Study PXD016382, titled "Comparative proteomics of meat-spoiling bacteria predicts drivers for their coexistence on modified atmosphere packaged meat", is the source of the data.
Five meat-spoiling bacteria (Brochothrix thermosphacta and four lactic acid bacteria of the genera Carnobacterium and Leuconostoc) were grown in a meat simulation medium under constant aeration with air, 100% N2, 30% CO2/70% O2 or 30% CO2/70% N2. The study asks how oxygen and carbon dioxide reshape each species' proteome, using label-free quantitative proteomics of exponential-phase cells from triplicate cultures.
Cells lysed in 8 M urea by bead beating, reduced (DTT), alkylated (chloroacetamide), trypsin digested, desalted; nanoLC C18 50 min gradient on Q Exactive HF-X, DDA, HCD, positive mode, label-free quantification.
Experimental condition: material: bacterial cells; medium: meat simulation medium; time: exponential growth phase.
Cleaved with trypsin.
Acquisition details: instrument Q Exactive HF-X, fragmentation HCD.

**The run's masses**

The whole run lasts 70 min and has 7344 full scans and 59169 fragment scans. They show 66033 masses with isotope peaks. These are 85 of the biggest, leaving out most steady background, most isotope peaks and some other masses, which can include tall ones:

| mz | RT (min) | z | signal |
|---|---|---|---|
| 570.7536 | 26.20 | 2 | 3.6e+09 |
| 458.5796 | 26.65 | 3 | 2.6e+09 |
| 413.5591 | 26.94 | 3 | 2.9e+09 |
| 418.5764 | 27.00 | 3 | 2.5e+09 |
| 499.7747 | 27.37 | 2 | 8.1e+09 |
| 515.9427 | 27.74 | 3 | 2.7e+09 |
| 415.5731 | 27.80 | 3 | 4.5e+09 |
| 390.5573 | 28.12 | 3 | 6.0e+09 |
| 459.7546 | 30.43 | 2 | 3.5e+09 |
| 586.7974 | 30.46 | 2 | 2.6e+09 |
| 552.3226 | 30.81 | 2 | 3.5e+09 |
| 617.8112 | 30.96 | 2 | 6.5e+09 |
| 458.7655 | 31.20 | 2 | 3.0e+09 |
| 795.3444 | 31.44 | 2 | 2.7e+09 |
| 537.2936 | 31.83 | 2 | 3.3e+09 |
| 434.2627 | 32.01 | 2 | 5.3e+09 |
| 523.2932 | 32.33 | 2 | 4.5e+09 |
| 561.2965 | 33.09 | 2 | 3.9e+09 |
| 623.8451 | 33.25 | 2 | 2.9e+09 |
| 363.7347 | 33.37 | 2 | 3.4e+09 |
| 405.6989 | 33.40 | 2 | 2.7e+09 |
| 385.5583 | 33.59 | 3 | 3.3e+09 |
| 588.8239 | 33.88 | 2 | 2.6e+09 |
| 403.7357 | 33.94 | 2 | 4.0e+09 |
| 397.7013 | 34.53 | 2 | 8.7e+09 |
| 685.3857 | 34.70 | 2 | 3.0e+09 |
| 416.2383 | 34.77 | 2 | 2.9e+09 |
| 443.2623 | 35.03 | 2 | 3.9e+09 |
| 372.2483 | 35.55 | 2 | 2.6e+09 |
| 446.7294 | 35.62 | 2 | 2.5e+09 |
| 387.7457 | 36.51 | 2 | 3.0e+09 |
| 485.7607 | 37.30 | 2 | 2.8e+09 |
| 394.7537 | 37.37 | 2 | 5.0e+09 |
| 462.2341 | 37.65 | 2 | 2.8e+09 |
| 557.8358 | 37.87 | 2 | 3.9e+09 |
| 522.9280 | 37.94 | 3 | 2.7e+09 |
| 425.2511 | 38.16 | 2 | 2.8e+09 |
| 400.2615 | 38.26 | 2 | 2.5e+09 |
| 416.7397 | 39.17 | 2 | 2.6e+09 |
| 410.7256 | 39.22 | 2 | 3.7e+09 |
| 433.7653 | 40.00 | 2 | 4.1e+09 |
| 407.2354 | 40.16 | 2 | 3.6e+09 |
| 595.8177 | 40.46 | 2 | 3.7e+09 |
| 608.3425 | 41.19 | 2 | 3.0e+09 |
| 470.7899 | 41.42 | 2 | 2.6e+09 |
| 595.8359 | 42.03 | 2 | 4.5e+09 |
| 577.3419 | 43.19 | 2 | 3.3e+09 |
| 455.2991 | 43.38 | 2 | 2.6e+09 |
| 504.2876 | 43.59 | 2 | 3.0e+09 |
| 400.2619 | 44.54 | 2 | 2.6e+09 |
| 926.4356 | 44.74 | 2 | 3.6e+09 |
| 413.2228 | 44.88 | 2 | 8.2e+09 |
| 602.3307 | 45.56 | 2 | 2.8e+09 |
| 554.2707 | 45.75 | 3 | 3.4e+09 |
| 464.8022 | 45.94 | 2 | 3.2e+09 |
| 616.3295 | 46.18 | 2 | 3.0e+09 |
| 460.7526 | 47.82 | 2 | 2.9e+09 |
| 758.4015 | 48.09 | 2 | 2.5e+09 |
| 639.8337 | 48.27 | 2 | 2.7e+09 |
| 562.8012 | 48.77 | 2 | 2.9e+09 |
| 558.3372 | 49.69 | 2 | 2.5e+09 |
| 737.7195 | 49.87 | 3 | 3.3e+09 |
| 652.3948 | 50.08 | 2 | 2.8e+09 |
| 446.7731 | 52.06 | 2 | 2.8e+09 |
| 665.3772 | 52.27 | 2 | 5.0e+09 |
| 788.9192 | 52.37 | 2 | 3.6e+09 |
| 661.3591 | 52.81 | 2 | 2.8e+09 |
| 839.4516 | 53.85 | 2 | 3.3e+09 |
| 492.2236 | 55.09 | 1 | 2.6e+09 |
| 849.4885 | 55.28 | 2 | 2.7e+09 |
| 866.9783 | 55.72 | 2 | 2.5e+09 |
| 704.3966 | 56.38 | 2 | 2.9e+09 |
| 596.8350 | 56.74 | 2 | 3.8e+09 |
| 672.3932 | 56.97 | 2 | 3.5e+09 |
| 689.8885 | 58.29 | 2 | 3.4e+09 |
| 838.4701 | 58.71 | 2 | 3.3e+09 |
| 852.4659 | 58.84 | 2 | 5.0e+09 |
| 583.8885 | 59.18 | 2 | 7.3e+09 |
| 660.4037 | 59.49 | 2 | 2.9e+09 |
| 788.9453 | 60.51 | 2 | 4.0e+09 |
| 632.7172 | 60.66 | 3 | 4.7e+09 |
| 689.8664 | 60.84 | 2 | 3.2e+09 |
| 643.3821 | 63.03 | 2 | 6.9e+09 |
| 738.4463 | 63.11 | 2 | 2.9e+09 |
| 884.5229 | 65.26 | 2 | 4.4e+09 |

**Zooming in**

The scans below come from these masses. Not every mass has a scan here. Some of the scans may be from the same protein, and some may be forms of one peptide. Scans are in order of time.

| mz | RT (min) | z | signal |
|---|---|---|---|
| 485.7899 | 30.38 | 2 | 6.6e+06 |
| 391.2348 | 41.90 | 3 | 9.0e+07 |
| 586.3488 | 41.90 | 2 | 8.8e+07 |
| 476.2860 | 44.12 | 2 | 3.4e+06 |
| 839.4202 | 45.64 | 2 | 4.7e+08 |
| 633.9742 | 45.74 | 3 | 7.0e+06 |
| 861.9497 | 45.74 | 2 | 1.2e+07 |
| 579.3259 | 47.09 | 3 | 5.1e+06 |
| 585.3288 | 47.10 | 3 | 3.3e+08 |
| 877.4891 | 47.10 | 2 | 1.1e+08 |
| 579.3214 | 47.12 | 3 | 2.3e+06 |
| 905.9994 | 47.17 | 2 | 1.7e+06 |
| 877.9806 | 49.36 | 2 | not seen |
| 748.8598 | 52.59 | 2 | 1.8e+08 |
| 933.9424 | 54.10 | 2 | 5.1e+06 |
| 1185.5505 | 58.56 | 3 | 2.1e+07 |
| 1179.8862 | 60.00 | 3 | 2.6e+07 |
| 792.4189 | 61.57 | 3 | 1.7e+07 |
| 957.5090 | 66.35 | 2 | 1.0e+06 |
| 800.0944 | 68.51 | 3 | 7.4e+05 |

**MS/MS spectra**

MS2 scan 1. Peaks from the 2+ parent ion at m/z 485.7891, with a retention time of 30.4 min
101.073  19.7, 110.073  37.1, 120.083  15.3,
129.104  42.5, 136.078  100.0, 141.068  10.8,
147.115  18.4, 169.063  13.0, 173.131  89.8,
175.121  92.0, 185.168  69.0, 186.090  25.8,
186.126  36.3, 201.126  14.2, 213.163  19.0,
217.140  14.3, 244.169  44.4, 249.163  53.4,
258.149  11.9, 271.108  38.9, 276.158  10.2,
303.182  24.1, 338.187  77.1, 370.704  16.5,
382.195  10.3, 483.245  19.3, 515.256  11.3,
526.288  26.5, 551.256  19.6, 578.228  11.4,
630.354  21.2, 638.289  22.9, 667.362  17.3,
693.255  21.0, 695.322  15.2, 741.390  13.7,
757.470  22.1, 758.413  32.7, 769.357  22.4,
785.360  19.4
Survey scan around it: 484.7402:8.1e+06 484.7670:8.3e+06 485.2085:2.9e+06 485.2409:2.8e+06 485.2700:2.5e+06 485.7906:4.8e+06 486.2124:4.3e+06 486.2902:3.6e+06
Peptide: IVQASEVPK - 0.98
Protein: Peptidyl-prolyl cis-trans isomerase (BTBSAS_220004, A0A1D2LSK3)
Peak assignments:
101.073  19.7 = immonium Q, 110.073  37.1 = n/a, 120.083  15.3 = n/a,
129.104  42.5 = y1-H2O, 136.078  100.0 = n/a, 141.068  10.8 = n/a,
147.115  18.4 = y1, 169.063  13.0 = n/a, 173.131  89.8 = n/a,
175.121  92.0 = n/a, 185.168  69.0 = a2, 186.090  25.8 = n/a,
186.126  36.3 = n/a, 201.126  14.2 = n/a, 213.163  19.0 = b2,
217.140  14.3 = n/a, 244.169  44.4 = y2, 249.163  53.4 = n/a,
258.149  11.9 = n/a, 271.108  38.9 = n/a, 276.158  10.2 = n/a,
303.182  24.1 = n/a, 338.187  77.1 = n/a, 370.704  16.5 = y7-H2O^2,
382.195  10.3 = n/a, 483.245  19.3 = n/a, 515.256  11.3 = n/a,
526.288  26.5 = n/a, 551.256  19.6 = n/a, 578.228  11.4 = n/a,
630.354  21.2 = y6, 638.289  22.9 = n/a, 667.362  17.3 = n/a,
693.255  21.0 = n/a, 695.322  15.2 = n/a, 741.390  13.7 = y7-NH3,
757.470  22.1 = n/a, 758.413  32.7 = y7, 769.357  22.4 = n/a,
785.360  19.4 = n/a

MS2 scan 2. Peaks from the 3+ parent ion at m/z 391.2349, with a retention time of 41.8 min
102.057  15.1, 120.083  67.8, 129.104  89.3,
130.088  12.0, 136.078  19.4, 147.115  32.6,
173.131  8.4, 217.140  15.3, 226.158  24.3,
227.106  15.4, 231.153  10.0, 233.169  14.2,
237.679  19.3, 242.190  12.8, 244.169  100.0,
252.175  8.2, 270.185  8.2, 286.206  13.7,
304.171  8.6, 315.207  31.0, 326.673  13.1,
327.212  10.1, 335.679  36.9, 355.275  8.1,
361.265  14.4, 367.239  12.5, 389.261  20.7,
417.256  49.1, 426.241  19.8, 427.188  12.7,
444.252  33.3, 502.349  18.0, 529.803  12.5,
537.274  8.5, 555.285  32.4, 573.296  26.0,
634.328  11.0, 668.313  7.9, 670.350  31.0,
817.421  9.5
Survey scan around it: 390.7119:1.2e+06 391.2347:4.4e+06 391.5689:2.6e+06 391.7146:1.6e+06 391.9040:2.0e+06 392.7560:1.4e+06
Peptide: IKLFPEEAPK - 0.99
Protein: Peptidyl-prolyl cis-trans isomerase (BTBSAS_220004, A0A1D2LSK3)
Peak assignments:
102.057  15.1 = immonium E, 120.083  67.8 = immonium F, 129.104  89.3 = y1-H2O,
130.088  12.0 = y1-NH3, 136.078  19.4 = n/a, 147.115  32.6 = y1,
173.131  8.4 = n/a, 217.140  15.3 = n/a, 226.158  24.3 = y2-H2O,
227.106  15.4 = int PE, 231.153  10.0 = n/a, 233.169  14.2 = n/a,
237.679  19.3 = n/a, 242.190  12.8 = b2, 244.169  100.0 = y2,
252.175  8.2 = n/a, 270.185  8.2 = n/a, 286.206  13.7 = n/a,
304.171  8.6 = n/a, 315.207  31.0 = y3, 326.673  13.1 = y6-H2O^2,
327.212  10.1 = n/a, 335.679  36.9 = y6^2, 355.275  8.1 = b3,
361.265  14.4 = n/a, 367.239  12.5 = n/a, 389.261  20.7 = int KLF,
417.256  49.1 = n/a, 426.241  19.8 = y4-H2O, 427.188  12.7 = int PEEA,
444.252  33.3 = y4, 502.349  18.0 = b4, 529.803  12.5 = y9^2,
537.274  8.5 = n/a, 555.285  32.4 = y5-H2O, 573.296  26.0 = y5,
634.328  11.0 = n/a, 668.313  7.9 = n/a, 670.350  31.0 = y6,
817.421  9.5 = y7

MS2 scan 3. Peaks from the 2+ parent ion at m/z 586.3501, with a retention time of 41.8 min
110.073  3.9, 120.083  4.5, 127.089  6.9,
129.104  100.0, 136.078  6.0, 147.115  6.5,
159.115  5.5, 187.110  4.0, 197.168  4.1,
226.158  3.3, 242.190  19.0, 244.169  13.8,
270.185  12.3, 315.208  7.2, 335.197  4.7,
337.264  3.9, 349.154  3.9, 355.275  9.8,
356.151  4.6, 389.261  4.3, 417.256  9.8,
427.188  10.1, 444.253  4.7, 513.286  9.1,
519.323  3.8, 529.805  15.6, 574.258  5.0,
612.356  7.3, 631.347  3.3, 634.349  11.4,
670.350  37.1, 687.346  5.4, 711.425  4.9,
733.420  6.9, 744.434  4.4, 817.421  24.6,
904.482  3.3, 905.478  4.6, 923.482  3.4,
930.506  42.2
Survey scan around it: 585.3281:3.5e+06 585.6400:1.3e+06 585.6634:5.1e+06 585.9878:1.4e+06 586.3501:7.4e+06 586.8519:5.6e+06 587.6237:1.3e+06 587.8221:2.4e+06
Same neutral mass as scan 2, at another charge and at about the same time. Shared peaks include scan 2's b3, y1, y2, y3, y4, y6, y7 and y9^2.
Peptide: IKLFPEEAPK - 0.99
Protein: Peptidyl-prolyl cis-trans isomerase (BTBSAS_220004, A0A1D2LSK3)
Peak assignments:
110.073  3.9 = n/a, 120.083  4.5 = immonium F, 127.089  6.9 = n/a,
129.104  100.0 = y1-H2O, 136.078  6.0 = n/a, 147.115  6.5 = y1,
159.115  5.5 = n/a, 187.110  4.0 = n/a, 197.168  4.1 = n/a,
226.158  3.3 = y2-H2O, 242.190  19.0 = b2, 244.169  13.8 = y2,
270.185  12.3 = n/a, 315.208  7.2 = y3, 335.197  4.7 = n/a,
337.264  3.9 = b3-H2O, 349.154  3.9 = n/a, 355.275  9.8 = b3,
356.151  4.6 = int PEE, 389.261  4.3 = int KLF, 417.256  9.8 = n/a,
427.188  10.1 = int PEEA, 444.253  4.7 = y4, 513.286  9.1 = n/a,
519.323  3.8 = n/a, 529.805  15.6 = y9^2, 574.258  5.0 = n/a,
612.356  7.3 = n/a, 631.347  3.3 = n/a, 634.349  11.4 = n/a,
670.350  37.1 = y6, 687.346  5.4 = n/a, 711.425  4.9 = b6-NH3,
733.420  6.9 = n/a, 744.434  4.4 = n/a, 817.421  24.6 = y7,
904.482  3.3 = n/a, 905.478  4.6 = n/a, 923.482  3.4 = n/a,
930.506  42.2 = y8

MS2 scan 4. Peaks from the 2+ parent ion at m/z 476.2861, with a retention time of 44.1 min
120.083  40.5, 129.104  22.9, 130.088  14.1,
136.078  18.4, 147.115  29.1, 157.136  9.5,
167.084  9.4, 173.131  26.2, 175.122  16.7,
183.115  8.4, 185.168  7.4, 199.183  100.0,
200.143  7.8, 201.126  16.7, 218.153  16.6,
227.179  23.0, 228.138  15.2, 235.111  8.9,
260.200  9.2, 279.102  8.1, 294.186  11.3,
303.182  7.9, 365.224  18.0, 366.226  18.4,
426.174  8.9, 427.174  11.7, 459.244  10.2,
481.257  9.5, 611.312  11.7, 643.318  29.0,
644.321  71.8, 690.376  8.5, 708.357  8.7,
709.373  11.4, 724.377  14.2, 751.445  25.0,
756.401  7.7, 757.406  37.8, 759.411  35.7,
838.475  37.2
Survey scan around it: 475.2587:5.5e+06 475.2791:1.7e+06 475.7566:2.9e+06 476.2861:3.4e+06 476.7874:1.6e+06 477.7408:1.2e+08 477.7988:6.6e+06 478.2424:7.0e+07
Peptide: LSGTFSVIK - 0.99
Protein: Fatty acid-binding protein DegV (BTBSAS_20165, A0A1D2LSL7)
Peak assignments:
120.083  40.5 = immonium F, 129.104  22.9 = y1-H2O, 130.088  14.1 = y1-NH3,
136.078  18.4 = n/a, 147.115  29.1 = y1, 157.136  9.5 = n/a,
167.084  9.4 = n/a, 173.131  26.2 = a2, 175.122  16.7 = n/a,
183.115  8.4 = b2-H2O, 185.168  7.4 = n/a, 199.183  100.0 = n/a,
200.143  7.8 = n/a, 201.126  16.7 = b2, 218.153  16.6 = n/a,
227.179  23.0 = n/a, 228.138  15.2 = n/a, 235.111  8.9 = n/a,
260.200  9.2 = y2, 279.102  8.1 = n/a, 294.186  11.3 = n/a,
303.182  7.9 = n/a, 365.224  18.0 = n/a, 366.226  18.4 = n/a,
426.174  8.9 = n/a, 427.174  11.7 = n/a, 459.244  10.2 = n/a,
481.257  9.5 = n/a, 611.312  11.7 = n/a, 643.318  29.0 = n/a,
644.321  71.8 = n/a, 690.376  8.5 = n/a, 708.357  8.7 = n/a,
709.373  11.4 = n/a, 724.377  14.2 = n/a, 751.445  25.0 = y7,
756.401  7.7 = n/a, 757.406  37.8 = n/a, 759.411  35.7 = n/a,
838.475  37.2 = y8

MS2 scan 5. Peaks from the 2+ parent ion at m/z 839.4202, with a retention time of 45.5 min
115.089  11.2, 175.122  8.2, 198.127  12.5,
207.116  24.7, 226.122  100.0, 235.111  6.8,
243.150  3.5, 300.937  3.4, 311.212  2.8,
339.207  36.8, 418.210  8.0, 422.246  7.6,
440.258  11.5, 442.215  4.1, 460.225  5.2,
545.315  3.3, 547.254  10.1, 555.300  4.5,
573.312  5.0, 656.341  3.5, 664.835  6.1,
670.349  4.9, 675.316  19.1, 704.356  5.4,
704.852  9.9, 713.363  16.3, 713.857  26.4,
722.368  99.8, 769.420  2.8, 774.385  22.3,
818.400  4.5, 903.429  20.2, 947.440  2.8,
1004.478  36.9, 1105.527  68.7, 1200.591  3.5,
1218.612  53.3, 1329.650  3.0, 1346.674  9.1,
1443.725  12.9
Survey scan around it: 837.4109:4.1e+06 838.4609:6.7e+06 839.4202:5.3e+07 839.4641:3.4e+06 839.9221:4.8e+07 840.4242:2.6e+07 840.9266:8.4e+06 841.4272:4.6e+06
Peptide: SFPQLTTEVQENER - 0.99
Protein: Peptidyl-prolyl cis-trans isomerase (BTBSAS_220004, A0A1D2LSK3)
Peak assignments:
115.089  11.2 = n/a, 175.122  8.2 = y1, 198.127  12.5 = int PQ-CO,
207.116  24.7 = a2, 226.122  100.0 = int PQ, 235.111  6.8 = b2,
243.150  3.5 = n/a, 300.937  3.4 = n/a, 311.212  2.8 = n/a,
339.207  36.8 = int PQL, 418.210  8.0 = y3, 422.246  7.6 = n/a,
440.258  11.5 = int PQLT, 442.215  4.1 = b4-H2O, 460.225  5.2 = b4,
545.315  3.3 = a5, 547.254  10.1 = y4, 555.300  4.5 = b5-H2O,
573.312  5.0 = b5, 656.341  3.5 = n/a, 664.835  6.1 = y11-H2O^2,
670.349  4.9 = int PQLTTE, 675.316  19.1 = y5, 704.356  5.4 = n/a,
704.852  9.9 = n/a, 713.363  16.3 = y12-H2O^2, 713.857  26.4 = y12-NH3^2,
722.368  99.8 = y12^2, 769.420  2.8 = n/a, 774.385  22.3 = y6,
818.400  4.5 = n/a, 903.429  20.2 = y7, 947.440  2.8 = n/a,
1004.478  36.9 = y8, 1105.527  68.7 = y9, 1200.591  3.5 = n/a,
1218.612  53.3 = y10, 1329.650  3.0 = y11-NH3, 1346.674  9.1 = y11,
1443.725  12.9 = y12

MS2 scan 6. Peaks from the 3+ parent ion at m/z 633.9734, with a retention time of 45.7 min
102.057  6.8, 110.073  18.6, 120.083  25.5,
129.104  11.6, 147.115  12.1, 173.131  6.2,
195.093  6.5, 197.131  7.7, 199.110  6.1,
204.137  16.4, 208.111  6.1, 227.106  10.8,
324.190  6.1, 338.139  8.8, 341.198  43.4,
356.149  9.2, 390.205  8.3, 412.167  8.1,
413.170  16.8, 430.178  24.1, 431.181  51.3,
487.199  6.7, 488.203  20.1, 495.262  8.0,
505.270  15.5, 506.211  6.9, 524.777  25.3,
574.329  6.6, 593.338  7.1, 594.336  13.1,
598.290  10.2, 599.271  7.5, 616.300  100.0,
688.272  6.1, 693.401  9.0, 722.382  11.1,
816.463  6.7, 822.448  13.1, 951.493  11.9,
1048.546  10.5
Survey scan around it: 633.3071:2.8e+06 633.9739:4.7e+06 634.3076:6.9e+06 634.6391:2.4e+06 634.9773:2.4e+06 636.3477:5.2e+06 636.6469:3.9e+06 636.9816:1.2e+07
Peptide: QM[Oxidation]KDADFPEEVVNAYK - 0.90
Protein: Peptidyl-prolyl cis-trans isomerase (BTBSAS_220004, A0A1D2LSK3)
Peak assignments:
102.057  6.8 = immonium E, 110.073  18.6 = n/a, 120.083  25.5 = immonium F,
129.104  11.6 = y1-H2O, 147.115  12.1 = y1, 173.131  6.2 = n/a,
195.093  6.5 = n/a, 197.131  7.7 = n/a, 199.110  6.1 = n/a,
204.137  16.4 = n/a, 208.111  6.1 = n/a, 227.106  10.8 = n/a,
324.190  6.1 = n/a, 338.139  8.8 = int PEE-H2O, 341.198  43.4 = n/a,
356.149  9.2 = int PEE, 390.205  8.3 = n/a, 412.167  8.1 = n/a,
413.170  16.8 = n/a, 430.178  24.1 = n/a, 431.181  51.3 = n/a,
487.199  6.7 = n/a, 488.203  20.1 = n/a, 495.262  8.0 = y4,
505.270  15.5 = n/a, 506.211  6.9 = n/a, 524.777  25.3 = y9^2,
574.329  6.6 = n/a, 593.338  7.1 = n/a, 594.336  13.1 = y5,
598.290  10.2 = n/a, 599.271  7.5 = n/a, 616.300  100.0 = n/a,
688.272  6.1 = b6-NH3, 693.401  9.0 = y6, 722.382  11.1 = n/a,
816.463  6.7 = n/a, 822.448  13.1 = y7, 951.493  11.9 = y8,
1048.546  10.5 = y9

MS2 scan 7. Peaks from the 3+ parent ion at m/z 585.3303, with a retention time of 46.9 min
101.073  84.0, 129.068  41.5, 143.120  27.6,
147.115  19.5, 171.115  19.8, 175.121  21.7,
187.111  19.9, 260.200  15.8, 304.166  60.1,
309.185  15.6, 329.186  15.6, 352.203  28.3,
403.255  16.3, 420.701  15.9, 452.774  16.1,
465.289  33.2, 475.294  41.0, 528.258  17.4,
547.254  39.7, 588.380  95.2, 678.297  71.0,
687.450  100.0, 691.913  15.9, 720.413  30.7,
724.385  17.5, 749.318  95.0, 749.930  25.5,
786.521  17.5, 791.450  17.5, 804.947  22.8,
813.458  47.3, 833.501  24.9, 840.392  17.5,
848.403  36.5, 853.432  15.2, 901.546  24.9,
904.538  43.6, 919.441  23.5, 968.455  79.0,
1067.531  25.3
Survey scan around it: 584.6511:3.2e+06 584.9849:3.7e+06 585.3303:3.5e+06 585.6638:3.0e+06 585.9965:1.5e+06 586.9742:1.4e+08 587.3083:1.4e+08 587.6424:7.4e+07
Peptide: GAQDRPVEDVVINTIK - 0.99
Protein: Peptidyl-prolyl cis-trans isomerase (BTBSAS_220004, A0A1D2LSK3)
Peak assignments:
101.073  84.0 = a2, 129.068  41.5 = b2, 143.120  27.6 = n/a,
147.115  19.5 = y1, 171.115  19.8 = n/a, 175.121  21.7 = n/a,
187.111  19.9 = n/a, 260.200  15.8 = y2, 304.166  60.1 = n/a,
309.185  15.6 = n/a, 329.186  15.6 = int INT, 352.203  28.3 = n/a,
403.255  16.3 = n/a, 420.701  15.9 = n/a, 452.774  16.1 = n/a,
465.289  33.2 = n/a, 475.294  41.0 = y4, 528.258  17.4 = b5,
547.254  39.7 = n/a, 588.380  95.2 = y5, 678.297  71.0 = n/a,
687.450  100.0 = y6, 691.913  15.9 = y12^2, 720.413  30.7 = n/a,
724.385  17.5 = b7, 749.318  95.0 = n/a, 749.930  25.5 = n/a,
786.521  17.5 = y7, 791.450  17.5 = n/a, 804.947  22.8 = y14-NH3^2,
813.458  47.3 = y14^2, 833.501  24.9 = n/a, 840.392  17.5 = n/a,
848.403  36.5 = n/a, 853.432  15.2 = b8, 901.546  24.9 = y8,
904.538  43.6 = n/a, 919.441  23.5 = n/a, 968.455  79.0 = b9,
1067.531  25.3 = b10
Apparently also in the isolation window: LTHLPTGIAVAMQDER [z=3] - 175.121 = y1, 304.166 = y2, 352.203 = b3, 465.289 = b4, 547.254 = y4, 678.297 = y5, 720.413 = b7, 833.501 = b8, 848.403 = y7, 904.538 = b9, 919.441 = y8

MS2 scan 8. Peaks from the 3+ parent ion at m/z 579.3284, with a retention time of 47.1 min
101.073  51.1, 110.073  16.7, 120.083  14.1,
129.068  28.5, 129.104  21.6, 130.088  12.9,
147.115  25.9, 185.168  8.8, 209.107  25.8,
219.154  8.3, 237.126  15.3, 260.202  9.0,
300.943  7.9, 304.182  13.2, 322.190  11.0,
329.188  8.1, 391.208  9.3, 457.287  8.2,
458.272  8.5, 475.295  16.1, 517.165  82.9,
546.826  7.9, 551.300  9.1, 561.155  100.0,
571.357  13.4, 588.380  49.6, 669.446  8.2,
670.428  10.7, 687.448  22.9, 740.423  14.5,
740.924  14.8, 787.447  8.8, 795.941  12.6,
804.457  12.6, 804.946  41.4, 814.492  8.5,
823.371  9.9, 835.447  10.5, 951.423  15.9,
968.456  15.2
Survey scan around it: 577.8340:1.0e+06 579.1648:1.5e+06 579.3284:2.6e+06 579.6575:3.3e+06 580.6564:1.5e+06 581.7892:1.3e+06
Peptide: unknown

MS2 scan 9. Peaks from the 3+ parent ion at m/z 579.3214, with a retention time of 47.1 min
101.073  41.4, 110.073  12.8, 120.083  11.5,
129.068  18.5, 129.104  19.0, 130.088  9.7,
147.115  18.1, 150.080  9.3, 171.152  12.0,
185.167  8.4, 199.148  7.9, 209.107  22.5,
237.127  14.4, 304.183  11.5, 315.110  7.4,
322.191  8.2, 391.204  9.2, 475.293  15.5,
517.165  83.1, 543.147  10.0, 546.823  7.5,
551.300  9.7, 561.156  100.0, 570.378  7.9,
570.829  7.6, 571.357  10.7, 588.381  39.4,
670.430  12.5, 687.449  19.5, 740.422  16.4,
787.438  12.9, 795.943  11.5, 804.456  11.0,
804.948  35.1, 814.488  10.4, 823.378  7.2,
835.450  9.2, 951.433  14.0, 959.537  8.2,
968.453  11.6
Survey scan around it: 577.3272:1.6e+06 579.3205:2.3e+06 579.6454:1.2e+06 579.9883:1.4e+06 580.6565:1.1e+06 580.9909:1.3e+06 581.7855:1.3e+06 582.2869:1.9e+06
Peptide: unassigned

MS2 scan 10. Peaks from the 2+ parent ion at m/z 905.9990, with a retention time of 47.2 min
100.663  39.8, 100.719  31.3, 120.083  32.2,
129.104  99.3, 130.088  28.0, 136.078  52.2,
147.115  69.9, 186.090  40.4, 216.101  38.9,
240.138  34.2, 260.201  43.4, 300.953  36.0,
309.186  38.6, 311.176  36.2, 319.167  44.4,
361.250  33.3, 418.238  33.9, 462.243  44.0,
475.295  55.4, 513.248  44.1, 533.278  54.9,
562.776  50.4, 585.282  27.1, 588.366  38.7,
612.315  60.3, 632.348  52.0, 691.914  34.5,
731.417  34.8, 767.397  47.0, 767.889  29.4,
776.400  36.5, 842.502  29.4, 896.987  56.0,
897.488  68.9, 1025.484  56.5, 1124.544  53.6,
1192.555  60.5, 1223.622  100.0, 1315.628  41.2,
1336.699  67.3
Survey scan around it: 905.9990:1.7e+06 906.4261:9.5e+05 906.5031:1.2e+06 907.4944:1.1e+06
Compared with scan 7, the neutral mass is about 57.01 Da heavier. Recurring here: that scan's y1, y2, y4 and y12^2. Shifted by that mass: that scan's b5 to 585.282, b9 to 1025.484, b10 to 1124.544.
Peptide: [Carbamidomethyl]-GAQDRPVEDVVINTIK - 0.70
Protein: Peptidyl-prolyl cis-trans isomerase (BTBSAS_220004, A0A1D2LSK3), if the peptide is right
Peak assignments:
100.663  39.8 = n/a, 100.719  31.3 = n/a, 120.083  32.2 = n/a,
129.104  99.3 = y1-H2O, 130.088  28.0 = y1-NH3, 136.078  52.2 = n/a,
147.115  69.9 = y1, 186.090  40.4 = b2, 216.101  38.9 = int NT,
240.138  34.2 = n/a, 260.201  43.4 = y2, 300.953  36.0 = n/a,
309.186  38.6 = n/a, 311.176  36.2 = n/a, 319.167  44.4 = n/a,
361.250  33.3 = y3, 418.238  33.9 = n/a, 462.243  44.0 = n/a,
475.295  55.4 = y4, 513.248  44.1 = b9^2, 533.278  54.9 = n/a,
562.776  50.4 = b10^2, 585.282  27.1 = b5, 588.366  38.7 = n/a,
612.315  60.3 = b11^2, 632.348  52.0 = n/a, 691.914  34.5 = y12^2,
731.417  34.8 = n/a, 767.397  47.0 = b14-H2O^2, 767.889  29.4 = b14-NH3^2,
776.400  36.5 = b14^2, 842.502  29.4 = n/a, 896.987  56.0 = precursor-H2O^2,
897.488  68.9 = precursor-NH3^2, 1025.484  56.5 = b9, 1124.544  53.6 = b10,
1192.555  60.5 = n/a, 1223.622  100.0 = b11, 1315.628  41.2 = n/a,
1336.699  67.3 = b12

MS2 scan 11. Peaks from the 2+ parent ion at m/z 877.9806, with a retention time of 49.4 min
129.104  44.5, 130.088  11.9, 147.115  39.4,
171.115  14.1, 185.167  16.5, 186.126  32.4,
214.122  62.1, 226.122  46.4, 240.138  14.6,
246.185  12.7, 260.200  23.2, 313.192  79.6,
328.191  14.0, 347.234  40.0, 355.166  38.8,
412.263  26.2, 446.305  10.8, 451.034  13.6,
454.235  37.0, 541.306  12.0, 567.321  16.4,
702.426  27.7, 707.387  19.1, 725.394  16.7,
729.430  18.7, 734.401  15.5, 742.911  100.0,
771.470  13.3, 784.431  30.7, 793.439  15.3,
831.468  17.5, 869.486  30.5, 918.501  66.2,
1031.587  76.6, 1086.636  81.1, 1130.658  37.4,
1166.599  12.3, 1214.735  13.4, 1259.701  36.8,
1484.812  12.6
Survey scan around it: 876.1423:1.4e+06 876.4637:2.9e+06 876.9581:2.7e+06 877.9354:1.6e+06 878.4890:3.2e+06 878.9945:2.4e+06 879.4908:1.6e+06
Peptide: GAQDRPVEDVVIN[Deamidated]TIK - 0.25; alternatively GAQDRPVEDVVINTIK picked at isotope +1 - 0.05
Either deamidation, or the instrument picked a heavier isotope.
Protein: Peptidyl-prolyl cis-trans isomerase (BTBSAS_220004, A0A1D2LSK3), if the peptide is right
Peak assignments (first sequence):
129.104  44.5 = n/a, 130.088  11.9 = y1-NH3, 147.115  39.4 = y1,
171.115  14.1 = n/a, 185.167  16.5 = n/a, 186.126  32.4 = n/a,
214.122  62.1 = n/a, 226.122  46.4 = n/a, 240.138  14.6 = n/a,
246.185  12.7 = n/a, 260.200  23.2 = y2, 313.192  79.6 = n/a,
328.191  14.0 = n/a, 347.234  40.0 = n/a, 355.166  38.8 = n/a,
412.263  26.2 = n/a, 446.305  10.8 = n/a, 451.034  13.6 = n/a,
454.235  37.0 = n/a, 541.306  12.0 = n/a, 567.321  16.4 = n/a,
702.426  27.7 = n/a, 707.387  19.1 = n/a, 725.394  16.7 = n/a,
729.430  18.7 = n/a, 734.401  15.5 = n/a, 742.911  100.0 = n/a,
771.470  13.3 = n/a, 784.431  30.7 = n/a, 793.439  15.3 = n/a,
831.468  17.5 = n/a, 869.486  30.5 = n/a, 918.501  66.2 = n/a,
1031.587  76.6 = n/a, 1086.636  81.1 = n/a, 1130.658  37.4 = n/a,
1166.599  12.3 = b11, 1214.735  13.4 = n/a, 1259.701  36.8 = n/a,
1484.812  12.6 = n/a

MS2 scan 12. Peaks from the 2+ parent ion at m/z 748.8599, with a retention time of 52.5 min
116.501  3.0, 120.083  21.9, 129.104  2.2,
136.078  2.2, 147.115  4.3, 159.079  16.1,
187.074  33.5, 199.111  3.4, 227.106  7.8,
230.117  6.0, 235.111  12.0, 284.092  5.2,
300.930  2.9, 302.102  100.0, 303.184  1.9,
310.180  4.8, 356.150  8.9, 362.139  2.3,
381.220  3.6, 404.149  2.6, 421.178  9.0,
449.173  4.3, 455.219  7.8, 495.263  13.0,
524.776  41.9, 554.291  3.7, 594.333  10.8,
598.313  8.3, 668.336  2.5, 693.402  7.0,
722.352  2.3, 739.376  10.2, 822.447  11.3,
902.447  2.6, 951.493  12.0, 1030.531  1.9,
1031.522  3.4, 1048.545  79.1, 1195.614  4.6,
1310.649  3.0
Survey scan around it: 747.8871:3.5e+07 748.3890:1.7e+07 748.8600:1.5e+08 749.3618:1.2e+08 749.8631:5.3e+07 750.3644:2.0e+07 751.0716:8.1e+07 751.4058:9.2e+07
Against scan 6, the neutral mass is about 403.19 Da lighter. Recurring here: scan 6's y1, y4, y5, y6, y7, y8, y9 and y9^2.
Peptide: DADFPEEVVNAYK - 0.99
Protein: Peptidyl-prolyl cis-trans isomerase (BTBSAS_220004, A0A1D2LSK3)
Peak assignments:
116.501  3.0 = n/a, 120.083  21.9 = immonium F, 129.104  2.2 = y1-H2O,
136.078  2.2 = immonium Y, 147.115  4.3 = y1, 159.079  16.1 = a2,
187.074  33.5 = b2, 199.111  3.4 = int PE-CO, 227.106  7.8 = int PE,
230.117  6.0 = n/a, 235.111  12.0 = int AY, 284.092  5.2 = b3-H2O,
300.930  2.9 = n/a, 302.102  100.0 = b3, 303.184  1.9 = n/a,
310.180  4.8 = y2, 356.150  8.9 = int PEE, 362.139  2.3 = n/a,
381.220  3.6 = y3, 404.149  2.6 = n/a, 421.178  9.0 = a4,
449.173  4.3 = b4, 455.219  7.8 = int PEEV, 495.263  13.0 = y4,
524.776  41.9 = y9^2, 554.291  3.7 = int PEEVV, 594.333  10.8 = y5,
598.313  8.3 = y10^2, 668.336  2.5 = int PEEVVN, 693.402  7.0 = y6,
722.352  2.3 = n/a, 739.376  10.2 = n/a, 822.447  11.3 = y7,
902.447  2.6 = n/a, 951.493  12.0 = y8, 1030.531  1.9 = y9-H2O,
1031.522  3.4 = y9-NH3, 1048.545  79.1 = y9, 1195.614  4.6 = y10,
1310.649  3.0 = y11

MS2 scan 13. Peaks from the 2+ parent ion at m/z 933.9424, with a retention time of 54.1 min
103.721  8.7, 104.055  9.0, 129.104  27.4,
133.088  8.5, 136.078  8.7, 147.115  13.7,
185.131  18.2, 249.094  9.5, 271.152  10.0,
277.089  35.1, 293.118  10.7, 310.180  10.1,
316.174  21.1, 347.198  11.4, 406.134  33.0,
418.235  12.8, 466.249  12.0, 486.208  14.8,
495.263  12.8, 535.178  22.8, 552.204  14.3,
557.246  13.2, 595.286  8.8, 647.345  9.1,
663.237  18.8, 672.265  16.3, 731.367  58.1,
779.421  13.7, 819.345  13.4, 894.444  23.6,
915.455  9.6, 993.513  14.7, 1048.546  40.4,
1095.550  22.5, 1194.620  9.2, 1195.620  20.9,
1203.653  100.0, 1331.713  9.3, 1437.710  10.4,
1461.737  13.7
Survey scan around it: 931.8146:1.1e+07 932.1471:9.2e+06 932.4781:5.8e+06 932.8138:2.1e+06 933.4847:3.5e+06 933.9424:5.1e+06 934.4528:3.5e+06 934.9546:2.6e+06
Compared with scan 6, this peptide measures about 33.03 Da lighter. The peaks in common include scan 6's y1, y4 and y9.
Peptide: [Gln->pyro-Glu]-QMKDADFPEEVVNAYK - 0.90
Protein: Peptidyl-prolyl cis-trans isomerase (BTBSAS_220004, A0A1D2LSK3)
Peak assignments:
103.721  8.7 = n/a, 104.055  9.0 = immonium M, 129.104  27.4 = y1-H2O,
133.088  8.5 = n/a, 136.078  8.7 = immonium Y, 147.115  13.7 = y1,
185.131  18.2 = n/a, 249.094  9.5 = n/a, 271.152  10.0 = n/a,
277.089  35.1 = n/a, 293.118  10.7 = n/a, 310.180  10.1 = y2,
316.174  21.1 = n/a, 347.198  11.4 = n/a, 406.134  33.0 = n/a,
418.235  12.8 = n/a, 466.249  12.0 = n/a, 486.208  14.8 = b4,
495.263  12.8 = y4, 535.178  22.8 = n/a, 552.204  14.3 = n/a,
557.246  13.2 = b5, 595.286  8.8 = n/a, 647.345  9.1 = n/a,
663.237  18.8 = n/a, 672.265  16.3 = n/a, 731.367  58.1 = n/a,
779.421  13.7 = n/a, 819.345  13.4 = b7, 894.444  23.6 = n/a,
915.455  9.6 = n/a, 993.513  14.7 = n/a, 1048.546  40.4 = y9,
1095.550  22.5 = n/a, 1194.620  9.2 = n/a, 1195.620  20.9 = y10,
1203.653  100.0 = n/a, 1331.713  9.3 = n/a, 1437.710  10.4 = n/a,
1461.737  13.7 = n/a
Apparently also in the isolation window: M[Oxidation]EEEQPIVDALEAGYR [z=2] - 277.089 = b2, 406.134 = b3, 466.249 = y4, 535.178 = b4, 663.237 = b5, 894.444 = y8, 993.513 = y9, 1203.653 = y11, 1331.713 = y12

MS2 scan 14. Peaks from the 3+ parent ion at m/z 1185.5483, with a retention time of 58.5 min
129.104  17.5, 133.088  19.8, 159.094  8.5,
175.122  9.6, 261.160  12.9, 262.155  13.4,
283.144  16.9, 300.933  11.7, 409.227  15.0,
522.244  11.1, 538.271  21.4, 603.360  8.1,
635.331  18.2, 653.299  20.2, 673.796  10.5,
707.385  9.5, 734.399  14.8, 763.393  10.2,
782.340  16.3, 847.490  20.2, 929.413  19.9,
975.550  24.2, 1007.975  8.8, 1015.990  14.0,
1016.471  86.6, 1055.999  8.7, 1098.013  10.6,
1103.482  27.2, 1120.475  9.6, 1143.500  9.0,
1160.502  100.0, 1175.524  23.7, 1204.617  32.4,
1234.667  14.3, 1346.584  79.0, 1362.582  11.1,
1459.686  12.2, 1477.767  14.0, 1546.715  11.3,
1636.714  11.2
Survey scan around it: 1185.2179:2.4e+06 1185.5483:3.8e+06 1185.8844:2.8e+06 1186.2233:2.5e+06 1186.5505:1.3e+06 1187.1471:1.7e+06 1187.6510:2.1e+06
Peptide: VIKDFMLQGGDPTGTGM[Oxidation]GGESIWGSSFEDEFSR picked at isotope +1 - 0.85
Protein: Peptidyl-prolyl cis-trans isomerase (BTBSAS_220004, A0A1D2LSK3)
Peak assignments:
129.104  17.5 = n/a, 133.088  19.8 = n/a, 159.094  8.5 = immonium W,
175.122  9.6 = y1, 261.160  12.9 = n/a, 262.155  13.4 = y2,
283.144  16.9 = n/a, 300.933  11.7 = n/a, 409.227  15.0 = y3,
522.244  11.1 = int KDFM, 538.271  21.4 = y4, 603.360  8.1 = b5,
635.331  18.2 = n/a, 653.299  20.2 = y5, 673.796  10.5 = y11^2,
707.385  9.5 = n/a, 734.399  14.8 = b6, 763.393  10.2 = n/a,
782.340  16.3 = y6, 847.490  20.2 = b7, 929.413  19.9 = y7,
975.550  24.2 = b8, 1007.975  8.8 = n/a, 1015.990  14.0 = n/a,
1016.471  86.6 = n/a, 1055.999  8.7 = n/a, 1098.013  10.6 = n/a,
1103.482  27.2 = y9, 1120.475  9.6 = n/a, 1143.500  9.0 = n/a,
1160.502  100.0 = y10, 1175.524  23.7 = y22^2, 1204.617  32.4 = b11,
1234.667  14.3 = n/a, 1346.584  79.0 = y11, 1362.582  11.1 = n/a,
1459.686  12.2 = n/a, 1477.767  14.0 = n/a, 1546.715  11.3 = y13,
1636.714  11.2 = n/a

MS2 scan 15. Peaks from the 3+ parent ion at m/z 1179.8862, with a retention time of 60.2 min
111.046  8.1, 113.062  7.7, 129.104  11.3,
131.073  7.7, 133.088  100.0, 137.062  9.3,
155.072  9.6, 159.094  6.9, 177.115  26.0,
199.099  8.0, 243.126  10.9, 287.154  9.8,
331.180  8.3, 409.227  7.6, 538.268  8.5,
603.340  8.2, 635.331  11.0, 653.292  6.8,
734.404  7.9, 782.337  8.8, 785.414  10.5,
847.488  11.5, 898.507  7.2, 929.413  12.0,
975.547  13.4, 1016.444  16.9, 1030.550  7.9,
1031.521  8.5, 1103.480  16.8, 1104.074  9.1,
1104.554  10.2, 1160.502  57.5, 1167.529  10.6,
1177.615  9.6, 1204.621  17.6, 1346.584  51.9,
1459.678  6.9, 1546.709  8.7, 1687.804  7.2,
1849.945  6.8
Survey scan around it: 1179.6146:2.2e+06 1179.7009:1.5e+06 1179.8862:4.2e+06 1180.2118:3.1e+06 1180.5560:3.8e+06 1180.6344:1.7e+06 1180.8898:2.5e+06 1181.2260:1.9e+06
Peptide: VIKDFMLQGGDPTGTGMGGESIWGSSFEDEFSR - 0.99
Protein: Peptidyl-prolyl cis-trans isomerase (BTBSAS_220004, A0A1D2LSK3)
Peak assignments:
111.046  8.1 = n/a, 113.062  7.7 = n/a, 129.104  11.3 = n/a,
131.073  7.7 = n/a, 133.088  100.0 = n/a, 137.062  9.3 = n/a,
155.072  9.6 = n/a, 159.094  6.9 = immonium W, 177.115  26.0 = n/a,
199.099  8.0 = n/a, 243.126  10.9 = n/a, 287.154  9.8 = n/a,
331.180  8.3 = n/a, 409.227  7.6 = y3, 538.268  8.5 = y4,
603.340  8.2 = n/a, 635.331  11.0 = n/a, 653.292  6.8 = y5,
734.404  7.9 = b6, 782.337  8.8 = y6, 785.414  10.5 = n/a,
847.488  11.5 = b7, 898.507  7.2 = n/a, 929.413  12.0 = y7,
975.547  13.4 = b8, 1016.444  16.9 = y8, 1030.550  7.9 = n/a,
1031.521  8.5 = n/a, 1103.480  16.8 = y9, 1104.074  9.1 = n/a,
1104.554  10.2 = n/a, 1160.502  57.5 = y10, 1167.529  10.6 = y22^2,
1177.615  9.6 = n/a, 1204.621  17.6 = b11, 1346.584  51.9 = y11,
1459.678  6.9 = y12, 1546.709  8.7 = y13, 1687.804  7.2 = n/a,
1849.945  6.8 = n/a

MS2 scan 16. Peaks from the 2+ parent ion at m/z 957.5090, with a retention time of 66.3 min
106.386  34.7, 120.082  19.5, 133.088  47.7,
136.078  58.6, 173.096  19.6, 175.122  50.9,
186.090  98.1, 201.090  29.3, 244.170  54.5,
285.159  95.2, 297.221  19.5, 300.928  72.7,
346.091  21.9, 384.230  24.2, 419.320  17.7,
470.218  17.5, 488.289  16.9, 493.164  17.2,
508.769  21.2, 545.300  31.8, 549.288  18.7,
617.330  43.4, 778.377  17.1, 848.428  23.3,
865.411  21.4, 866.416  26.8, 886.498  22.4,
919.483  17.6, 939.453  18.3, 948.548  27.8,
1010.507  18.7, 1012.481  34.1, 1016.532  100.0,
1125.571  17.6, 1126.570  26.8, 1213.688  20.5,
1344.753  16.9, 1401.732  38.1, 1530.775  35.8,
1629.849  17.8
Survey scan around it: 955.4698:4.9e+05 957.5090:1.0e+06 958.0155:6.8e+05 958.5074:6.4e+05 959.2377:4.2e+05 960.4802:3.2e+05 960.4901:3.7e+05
Peptide: GQVVEGMDLVDLISDVPK - 0.90
Protein: Peptidyl-prolyl cis-trans isomerase (BTBSAS_220004, A0A1D2LSK3)
Peak assignments:
106.386  34.7 = n/a, 120.082  19.5 = n/a, 133.088  47.7 = n/a,
136.078  58.6 = n/a, 173.096  19.6 = n/a, 175.122  50.9 = n/a,
186.090  98.1 = b2, 201.090  29.3 = n/a, 244.170  54.5 = y2,
285.159  95.2 = b3, 297.221  19.5 = n/a, 300.928  72.7 = n/a,
346.091  21.9 = n/a, 384.230  24.2 = b4, 419.320  17.7 = n/a,
470.218  17.5 = n/a, 488.289  16.9 = n/a, 493.164  17.2 = n/a,
508.769  21.2 = n/a, 545.300  31.8 = y5, 549.288  18.7 = n/a,
617.330  43.4 = n/a, 778.377  17.1 = n/a, 848.428  23.3 = n/a,
865.411  21.4 = n/a, 866.416  26.8 = n/a, 886.498  22.4 = y8,
919.483  17.6 = n/a, 939.453  18.3 = n/a, 948.548  27.8 = n/a,
1010.507  18.7 = b10-H2O, 1012.481  34.1 = n/a, 1016.532  100.0 = n/a,
1125.571  17.6 = n/a, 1126.570  26.8 = n/a, 1213.688  20.5 = y11,
1344.753  16.9 = n/a, 1401.732  38.1 = y13, 1530.775  35.8 = y14,
1629.849  17.8 = y15

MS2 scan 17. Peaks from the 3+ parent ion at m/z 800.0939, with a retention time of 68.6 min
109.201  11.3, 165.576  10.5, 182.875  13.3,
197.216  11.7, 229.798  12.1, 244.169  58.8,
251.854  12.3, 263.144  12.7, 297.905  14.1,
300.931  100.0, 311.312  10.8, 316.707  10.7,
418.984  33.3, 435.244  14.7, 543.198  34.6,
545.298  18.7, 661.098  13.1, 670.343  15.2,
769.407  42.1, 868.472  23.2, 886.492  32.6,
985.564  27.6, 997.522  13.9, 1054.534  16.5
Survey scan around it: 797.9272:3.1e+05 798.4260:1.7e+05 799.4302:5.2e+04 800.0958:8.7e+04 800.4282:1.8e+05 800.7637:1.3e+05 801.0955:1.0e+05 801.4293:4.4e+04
Against scan 16, this peptide measures about 484.26 Da heavier. The peaks in common include scan 16's y2, y5 and y8. Moved by the same mass: scan 16's b2 to 670.343 (b6 here), b3 to 769.407 (b7 here), b4 to 868.472 (b8 here).
Peptide: HTVFGQVVEGMDLVDLISDVPK - 0.90
Protein: Peptidyl-prolyl cis-trans isomerase (BTBSAS_220004, A0A1D2LSK3)
Peak assignments:
109.201  11.3 = n/a, 165.576  10.5 = n/a, 182.875  13.3 = n/a,
197.216  11.7 = n/a, 229.798  12.1 = n/a, 244.169  58.8 = y2,
251.854  12.3 = n/a, 263.144  12.7 = n/a, 297.905  14.1 = n/a,
300.931  100.0 = n/a, 311.312  10.8 = n/a, 316.707  10.7 = n/a,
418.984  33.3 = n/a, 435.244  14.7 = y8-NH3^2, 543.198  34.6 = n/a,
545.298  18.7 = y5, 661.098  13.1 = n/a, 670.343  15.2 = b6,
769.407  42.1 = b7, 868.472  23.2 = b8, 886.492  32.6 = y8,
985.564  27.6 = y9, 997.522  13.9 = b9, 1054.534  16.5 = b10

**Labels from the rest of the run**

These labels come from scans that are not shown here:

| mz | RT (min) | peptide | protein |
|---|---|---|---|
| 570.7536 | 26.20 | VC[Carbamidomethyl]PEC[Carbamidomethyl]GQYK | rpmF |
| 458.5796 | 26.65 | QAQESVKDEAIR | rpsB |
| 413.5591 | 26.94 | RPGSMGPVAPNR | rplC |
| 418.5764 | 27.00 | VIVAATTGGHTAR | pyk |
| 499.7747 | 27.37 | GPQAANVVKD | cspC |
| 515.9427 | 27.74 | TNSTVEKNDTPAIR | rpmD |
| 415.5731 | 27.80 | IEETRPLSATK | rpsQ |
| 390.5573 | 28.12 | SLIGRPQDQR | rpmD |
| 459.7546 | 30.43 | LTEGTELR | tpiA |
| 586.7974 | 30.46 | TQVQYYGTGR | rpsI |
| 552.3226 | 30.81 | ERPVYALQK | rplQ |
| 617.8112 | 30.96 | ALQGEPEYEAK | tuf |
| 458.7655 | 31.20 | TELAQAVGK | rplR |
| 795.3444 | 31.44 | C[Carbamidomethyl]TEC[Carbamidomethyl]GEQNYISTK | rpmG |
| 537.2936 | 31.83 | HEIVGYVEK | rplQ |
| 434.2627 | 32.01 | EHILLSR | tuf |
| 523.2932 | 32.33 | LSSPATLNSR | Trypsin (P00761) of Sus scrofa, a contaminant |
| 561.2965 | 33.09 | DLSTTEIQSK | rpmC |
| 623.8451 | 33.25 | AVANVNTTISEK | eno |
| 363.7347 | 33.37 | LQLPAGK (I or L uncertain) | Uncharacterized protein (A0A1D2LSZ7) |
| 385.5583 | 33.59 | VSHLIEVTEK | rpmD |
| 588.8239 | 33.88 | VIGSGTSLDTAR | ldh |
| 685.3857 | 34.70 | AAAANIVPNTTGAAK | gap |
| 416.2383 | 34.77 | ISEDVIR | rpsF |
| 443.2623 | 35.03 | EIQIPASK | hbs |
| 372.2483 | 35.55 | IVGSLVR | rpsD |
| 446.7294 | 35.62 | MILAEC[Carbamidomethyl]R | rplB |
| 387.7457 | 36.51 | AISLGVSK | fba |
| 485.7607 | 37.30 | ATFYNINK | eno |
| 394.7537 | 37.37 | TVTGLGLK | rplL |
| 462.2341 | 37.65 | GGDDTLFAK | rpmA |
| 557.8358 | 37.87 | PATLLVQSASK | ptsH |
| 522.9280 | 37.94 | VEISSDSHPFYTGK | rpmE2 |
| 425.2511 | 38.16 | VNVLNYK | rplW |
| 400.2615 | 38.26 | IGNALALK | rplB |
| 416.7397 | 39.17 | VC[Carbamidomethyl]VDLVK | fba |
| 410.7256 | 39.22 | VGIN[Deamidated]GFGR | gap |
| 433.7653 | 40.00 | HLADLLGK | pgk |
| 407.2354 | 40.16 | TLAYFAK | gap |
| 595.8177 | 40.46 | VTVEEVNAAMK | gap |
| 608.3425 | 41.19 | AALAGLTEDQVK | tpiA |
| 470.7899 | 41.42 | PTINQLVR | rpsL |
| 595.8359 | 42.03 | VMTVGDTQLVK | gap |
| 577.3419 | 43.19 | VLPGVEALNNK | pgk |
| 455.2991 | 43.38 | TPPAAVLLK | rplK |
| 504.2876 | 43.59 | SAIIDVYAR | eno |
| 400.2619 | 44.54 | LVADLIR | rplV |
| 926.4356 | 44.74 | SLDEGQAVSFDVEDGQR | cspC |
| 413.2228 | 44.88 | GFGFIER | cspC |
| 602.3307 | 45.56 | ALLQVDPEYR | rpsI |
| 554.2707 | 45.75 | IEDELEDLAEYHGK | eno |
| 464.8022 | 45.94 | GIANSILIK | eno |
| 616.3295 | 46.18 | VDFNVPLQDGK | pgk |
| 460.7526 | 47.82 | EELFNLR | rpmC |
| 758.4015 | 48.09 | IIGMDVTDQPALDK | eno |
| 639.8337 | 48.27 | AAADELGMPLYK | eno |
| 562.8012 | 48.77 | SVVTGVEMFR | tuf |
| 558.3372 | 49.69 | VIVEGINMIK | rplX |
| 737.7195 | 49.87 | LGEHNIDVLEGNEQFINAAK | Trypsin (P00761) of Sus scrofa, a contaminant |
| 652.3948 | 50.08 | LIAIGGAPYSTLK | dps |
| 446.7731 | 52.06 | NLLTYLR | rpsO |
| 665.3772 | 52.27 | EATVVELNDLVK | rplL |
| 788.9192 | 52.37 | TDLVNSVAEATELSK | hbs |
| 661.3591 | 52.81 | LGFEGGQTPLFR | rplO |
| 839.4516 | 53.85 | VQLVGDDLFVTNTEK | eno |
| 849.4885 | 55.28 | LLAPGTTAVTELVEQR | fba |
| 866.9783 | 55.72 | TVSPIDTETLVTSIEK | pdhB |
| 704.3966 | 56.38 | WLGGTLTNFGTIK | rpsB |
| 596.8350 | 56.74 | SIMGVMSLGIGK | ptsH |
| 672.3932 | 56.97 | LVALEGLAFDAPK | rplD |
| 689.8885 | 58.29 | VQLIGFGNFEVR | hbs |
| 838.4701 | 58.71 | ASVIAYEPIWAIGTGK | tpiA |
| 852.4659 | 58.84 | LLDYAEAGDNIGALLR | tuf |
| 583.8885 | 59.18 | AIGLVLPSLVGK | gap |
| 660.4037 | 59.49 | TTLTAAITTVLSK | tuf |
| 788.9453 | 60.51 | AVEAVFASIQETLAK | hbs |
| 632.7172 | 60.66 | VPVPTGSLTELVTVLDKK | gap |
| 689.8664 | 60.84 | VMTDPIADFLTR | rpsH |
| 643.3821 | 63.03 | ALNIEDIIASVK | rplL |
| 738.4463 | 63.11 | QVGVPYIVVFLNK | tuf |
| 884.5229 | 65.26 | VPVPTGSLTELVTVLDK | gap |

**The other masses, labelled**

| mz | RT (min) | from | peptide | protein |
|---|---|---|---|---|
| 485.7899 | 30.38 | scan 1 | IVQASEVPK | Peptidyl-prolyl cis-trans isomerase (A0A1D2LSK3) |
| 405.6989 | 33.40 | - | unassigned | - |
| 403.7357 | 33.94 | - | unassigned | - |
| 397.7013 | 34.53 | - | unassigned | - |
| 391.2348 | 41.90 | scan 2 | IKLFPEEAPK | Peptidyl-prolyl cis-trans isomerase (A0A1D2LSK3) |
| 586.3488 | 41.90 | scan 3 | IKLFPEEAPK | Peptidyl-prolyl cis-trans isomerase (A0A1D2LSK3) |
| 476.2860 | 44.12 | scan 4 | LSGTFSVIK | Fatty acid-binding protein DegV (A0A1D2LSL7) |
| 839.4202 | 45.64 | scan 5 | SFPQLTTEVQENER | Peptidyl-prolyl cis-trans isomerase (A0A1D2LSK3) |
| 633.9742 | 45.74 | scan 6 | QM[Oxidation]KDADFPEEVVNAYK | Peptidyl-prolyl cis-trans isomerase (A0A1D2LSK3) |
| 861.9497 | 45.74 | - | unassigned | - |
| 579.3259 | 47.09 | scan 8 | unassigned | - |
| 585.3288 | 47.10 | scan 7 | GAQDRPVEDVVINTIK | Peptidyl-prolyl cis-trans isomerase (A0A1D2LSK3) |
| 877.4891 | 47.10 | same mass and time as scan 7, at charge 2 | GAQDRPVEDVVINTIK | Peptidyl-prolyl cis-trans isomerase (A0A1D2LSK3) |
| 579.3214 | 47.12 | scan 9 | unassigned | - |
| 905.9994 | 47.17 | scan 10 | [Carbamidomethyl]-GAQDRPVEDVVINTIK (uncertain) | Peptidyl-prolyl cis-trans isomerase (A0A1D2LSK3), if the peptide is right |
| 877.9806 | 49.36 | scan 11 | GAQDRPVEDVVIN[Deamidated]TIK (only a guess) | Peptidyl-prolyl cis-trans isomerase (A0A1D2LSK3), if the peptide is right |
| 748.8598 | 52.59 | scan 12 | DADFPEEVVNAYK | Peptidyl-prolyl cis-trans isomerase (A0A1D2LSK3) |
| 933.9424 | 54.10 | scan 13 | [Gln->pyro-Glu]-QMKDADFPEEVVNAYK | Peptidyl-prolyl cis-trans isomerase (A0A1D2LSK3) |
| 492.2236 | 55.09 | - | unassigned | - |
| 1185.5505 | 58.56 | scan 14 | VIKDFMLQGGDPTGTGM[Oxidation]GGESIWGSSFEDEFSR picked at isotope +1 | Peptidyl-prolyl cis-trans isomerase (A0A1D2LSK3) |
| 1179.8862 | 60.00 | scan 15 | VIKDFMLQGGDPTGTGMGGESIWGSSFEDEFSR | Peptidyl-prolyl cis-trans isomerase (A0A1D2LSK3) |
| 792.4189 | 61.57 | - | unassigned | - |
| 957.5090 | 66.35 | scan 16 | GQVVEGMDLVDLISDVPK | Peptidyl-prolyl cis-trans isomerase (A0A1D2LSK3) |
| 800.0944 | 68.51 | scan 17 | HTVFGQVVEGMDLVDLISDVPK | Peptidyl-prolyl cis-trans isomerase (A0A1D2LSK3) |

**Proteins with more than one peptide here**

- Scans 1, 2, 3, 5, 6, 7, 12, 13, 14, 15, 16 and 17: 9 peptides of Peptidyl-prolyl cis-trans isomerase (BTBSAS_220004, A0A1D2LSK3). These scans cover residues 2-15, 28-37, 59-91, 116-124, 129-144 and 156-193 of its 196 residues. Scans 10 and 11 may belong here too.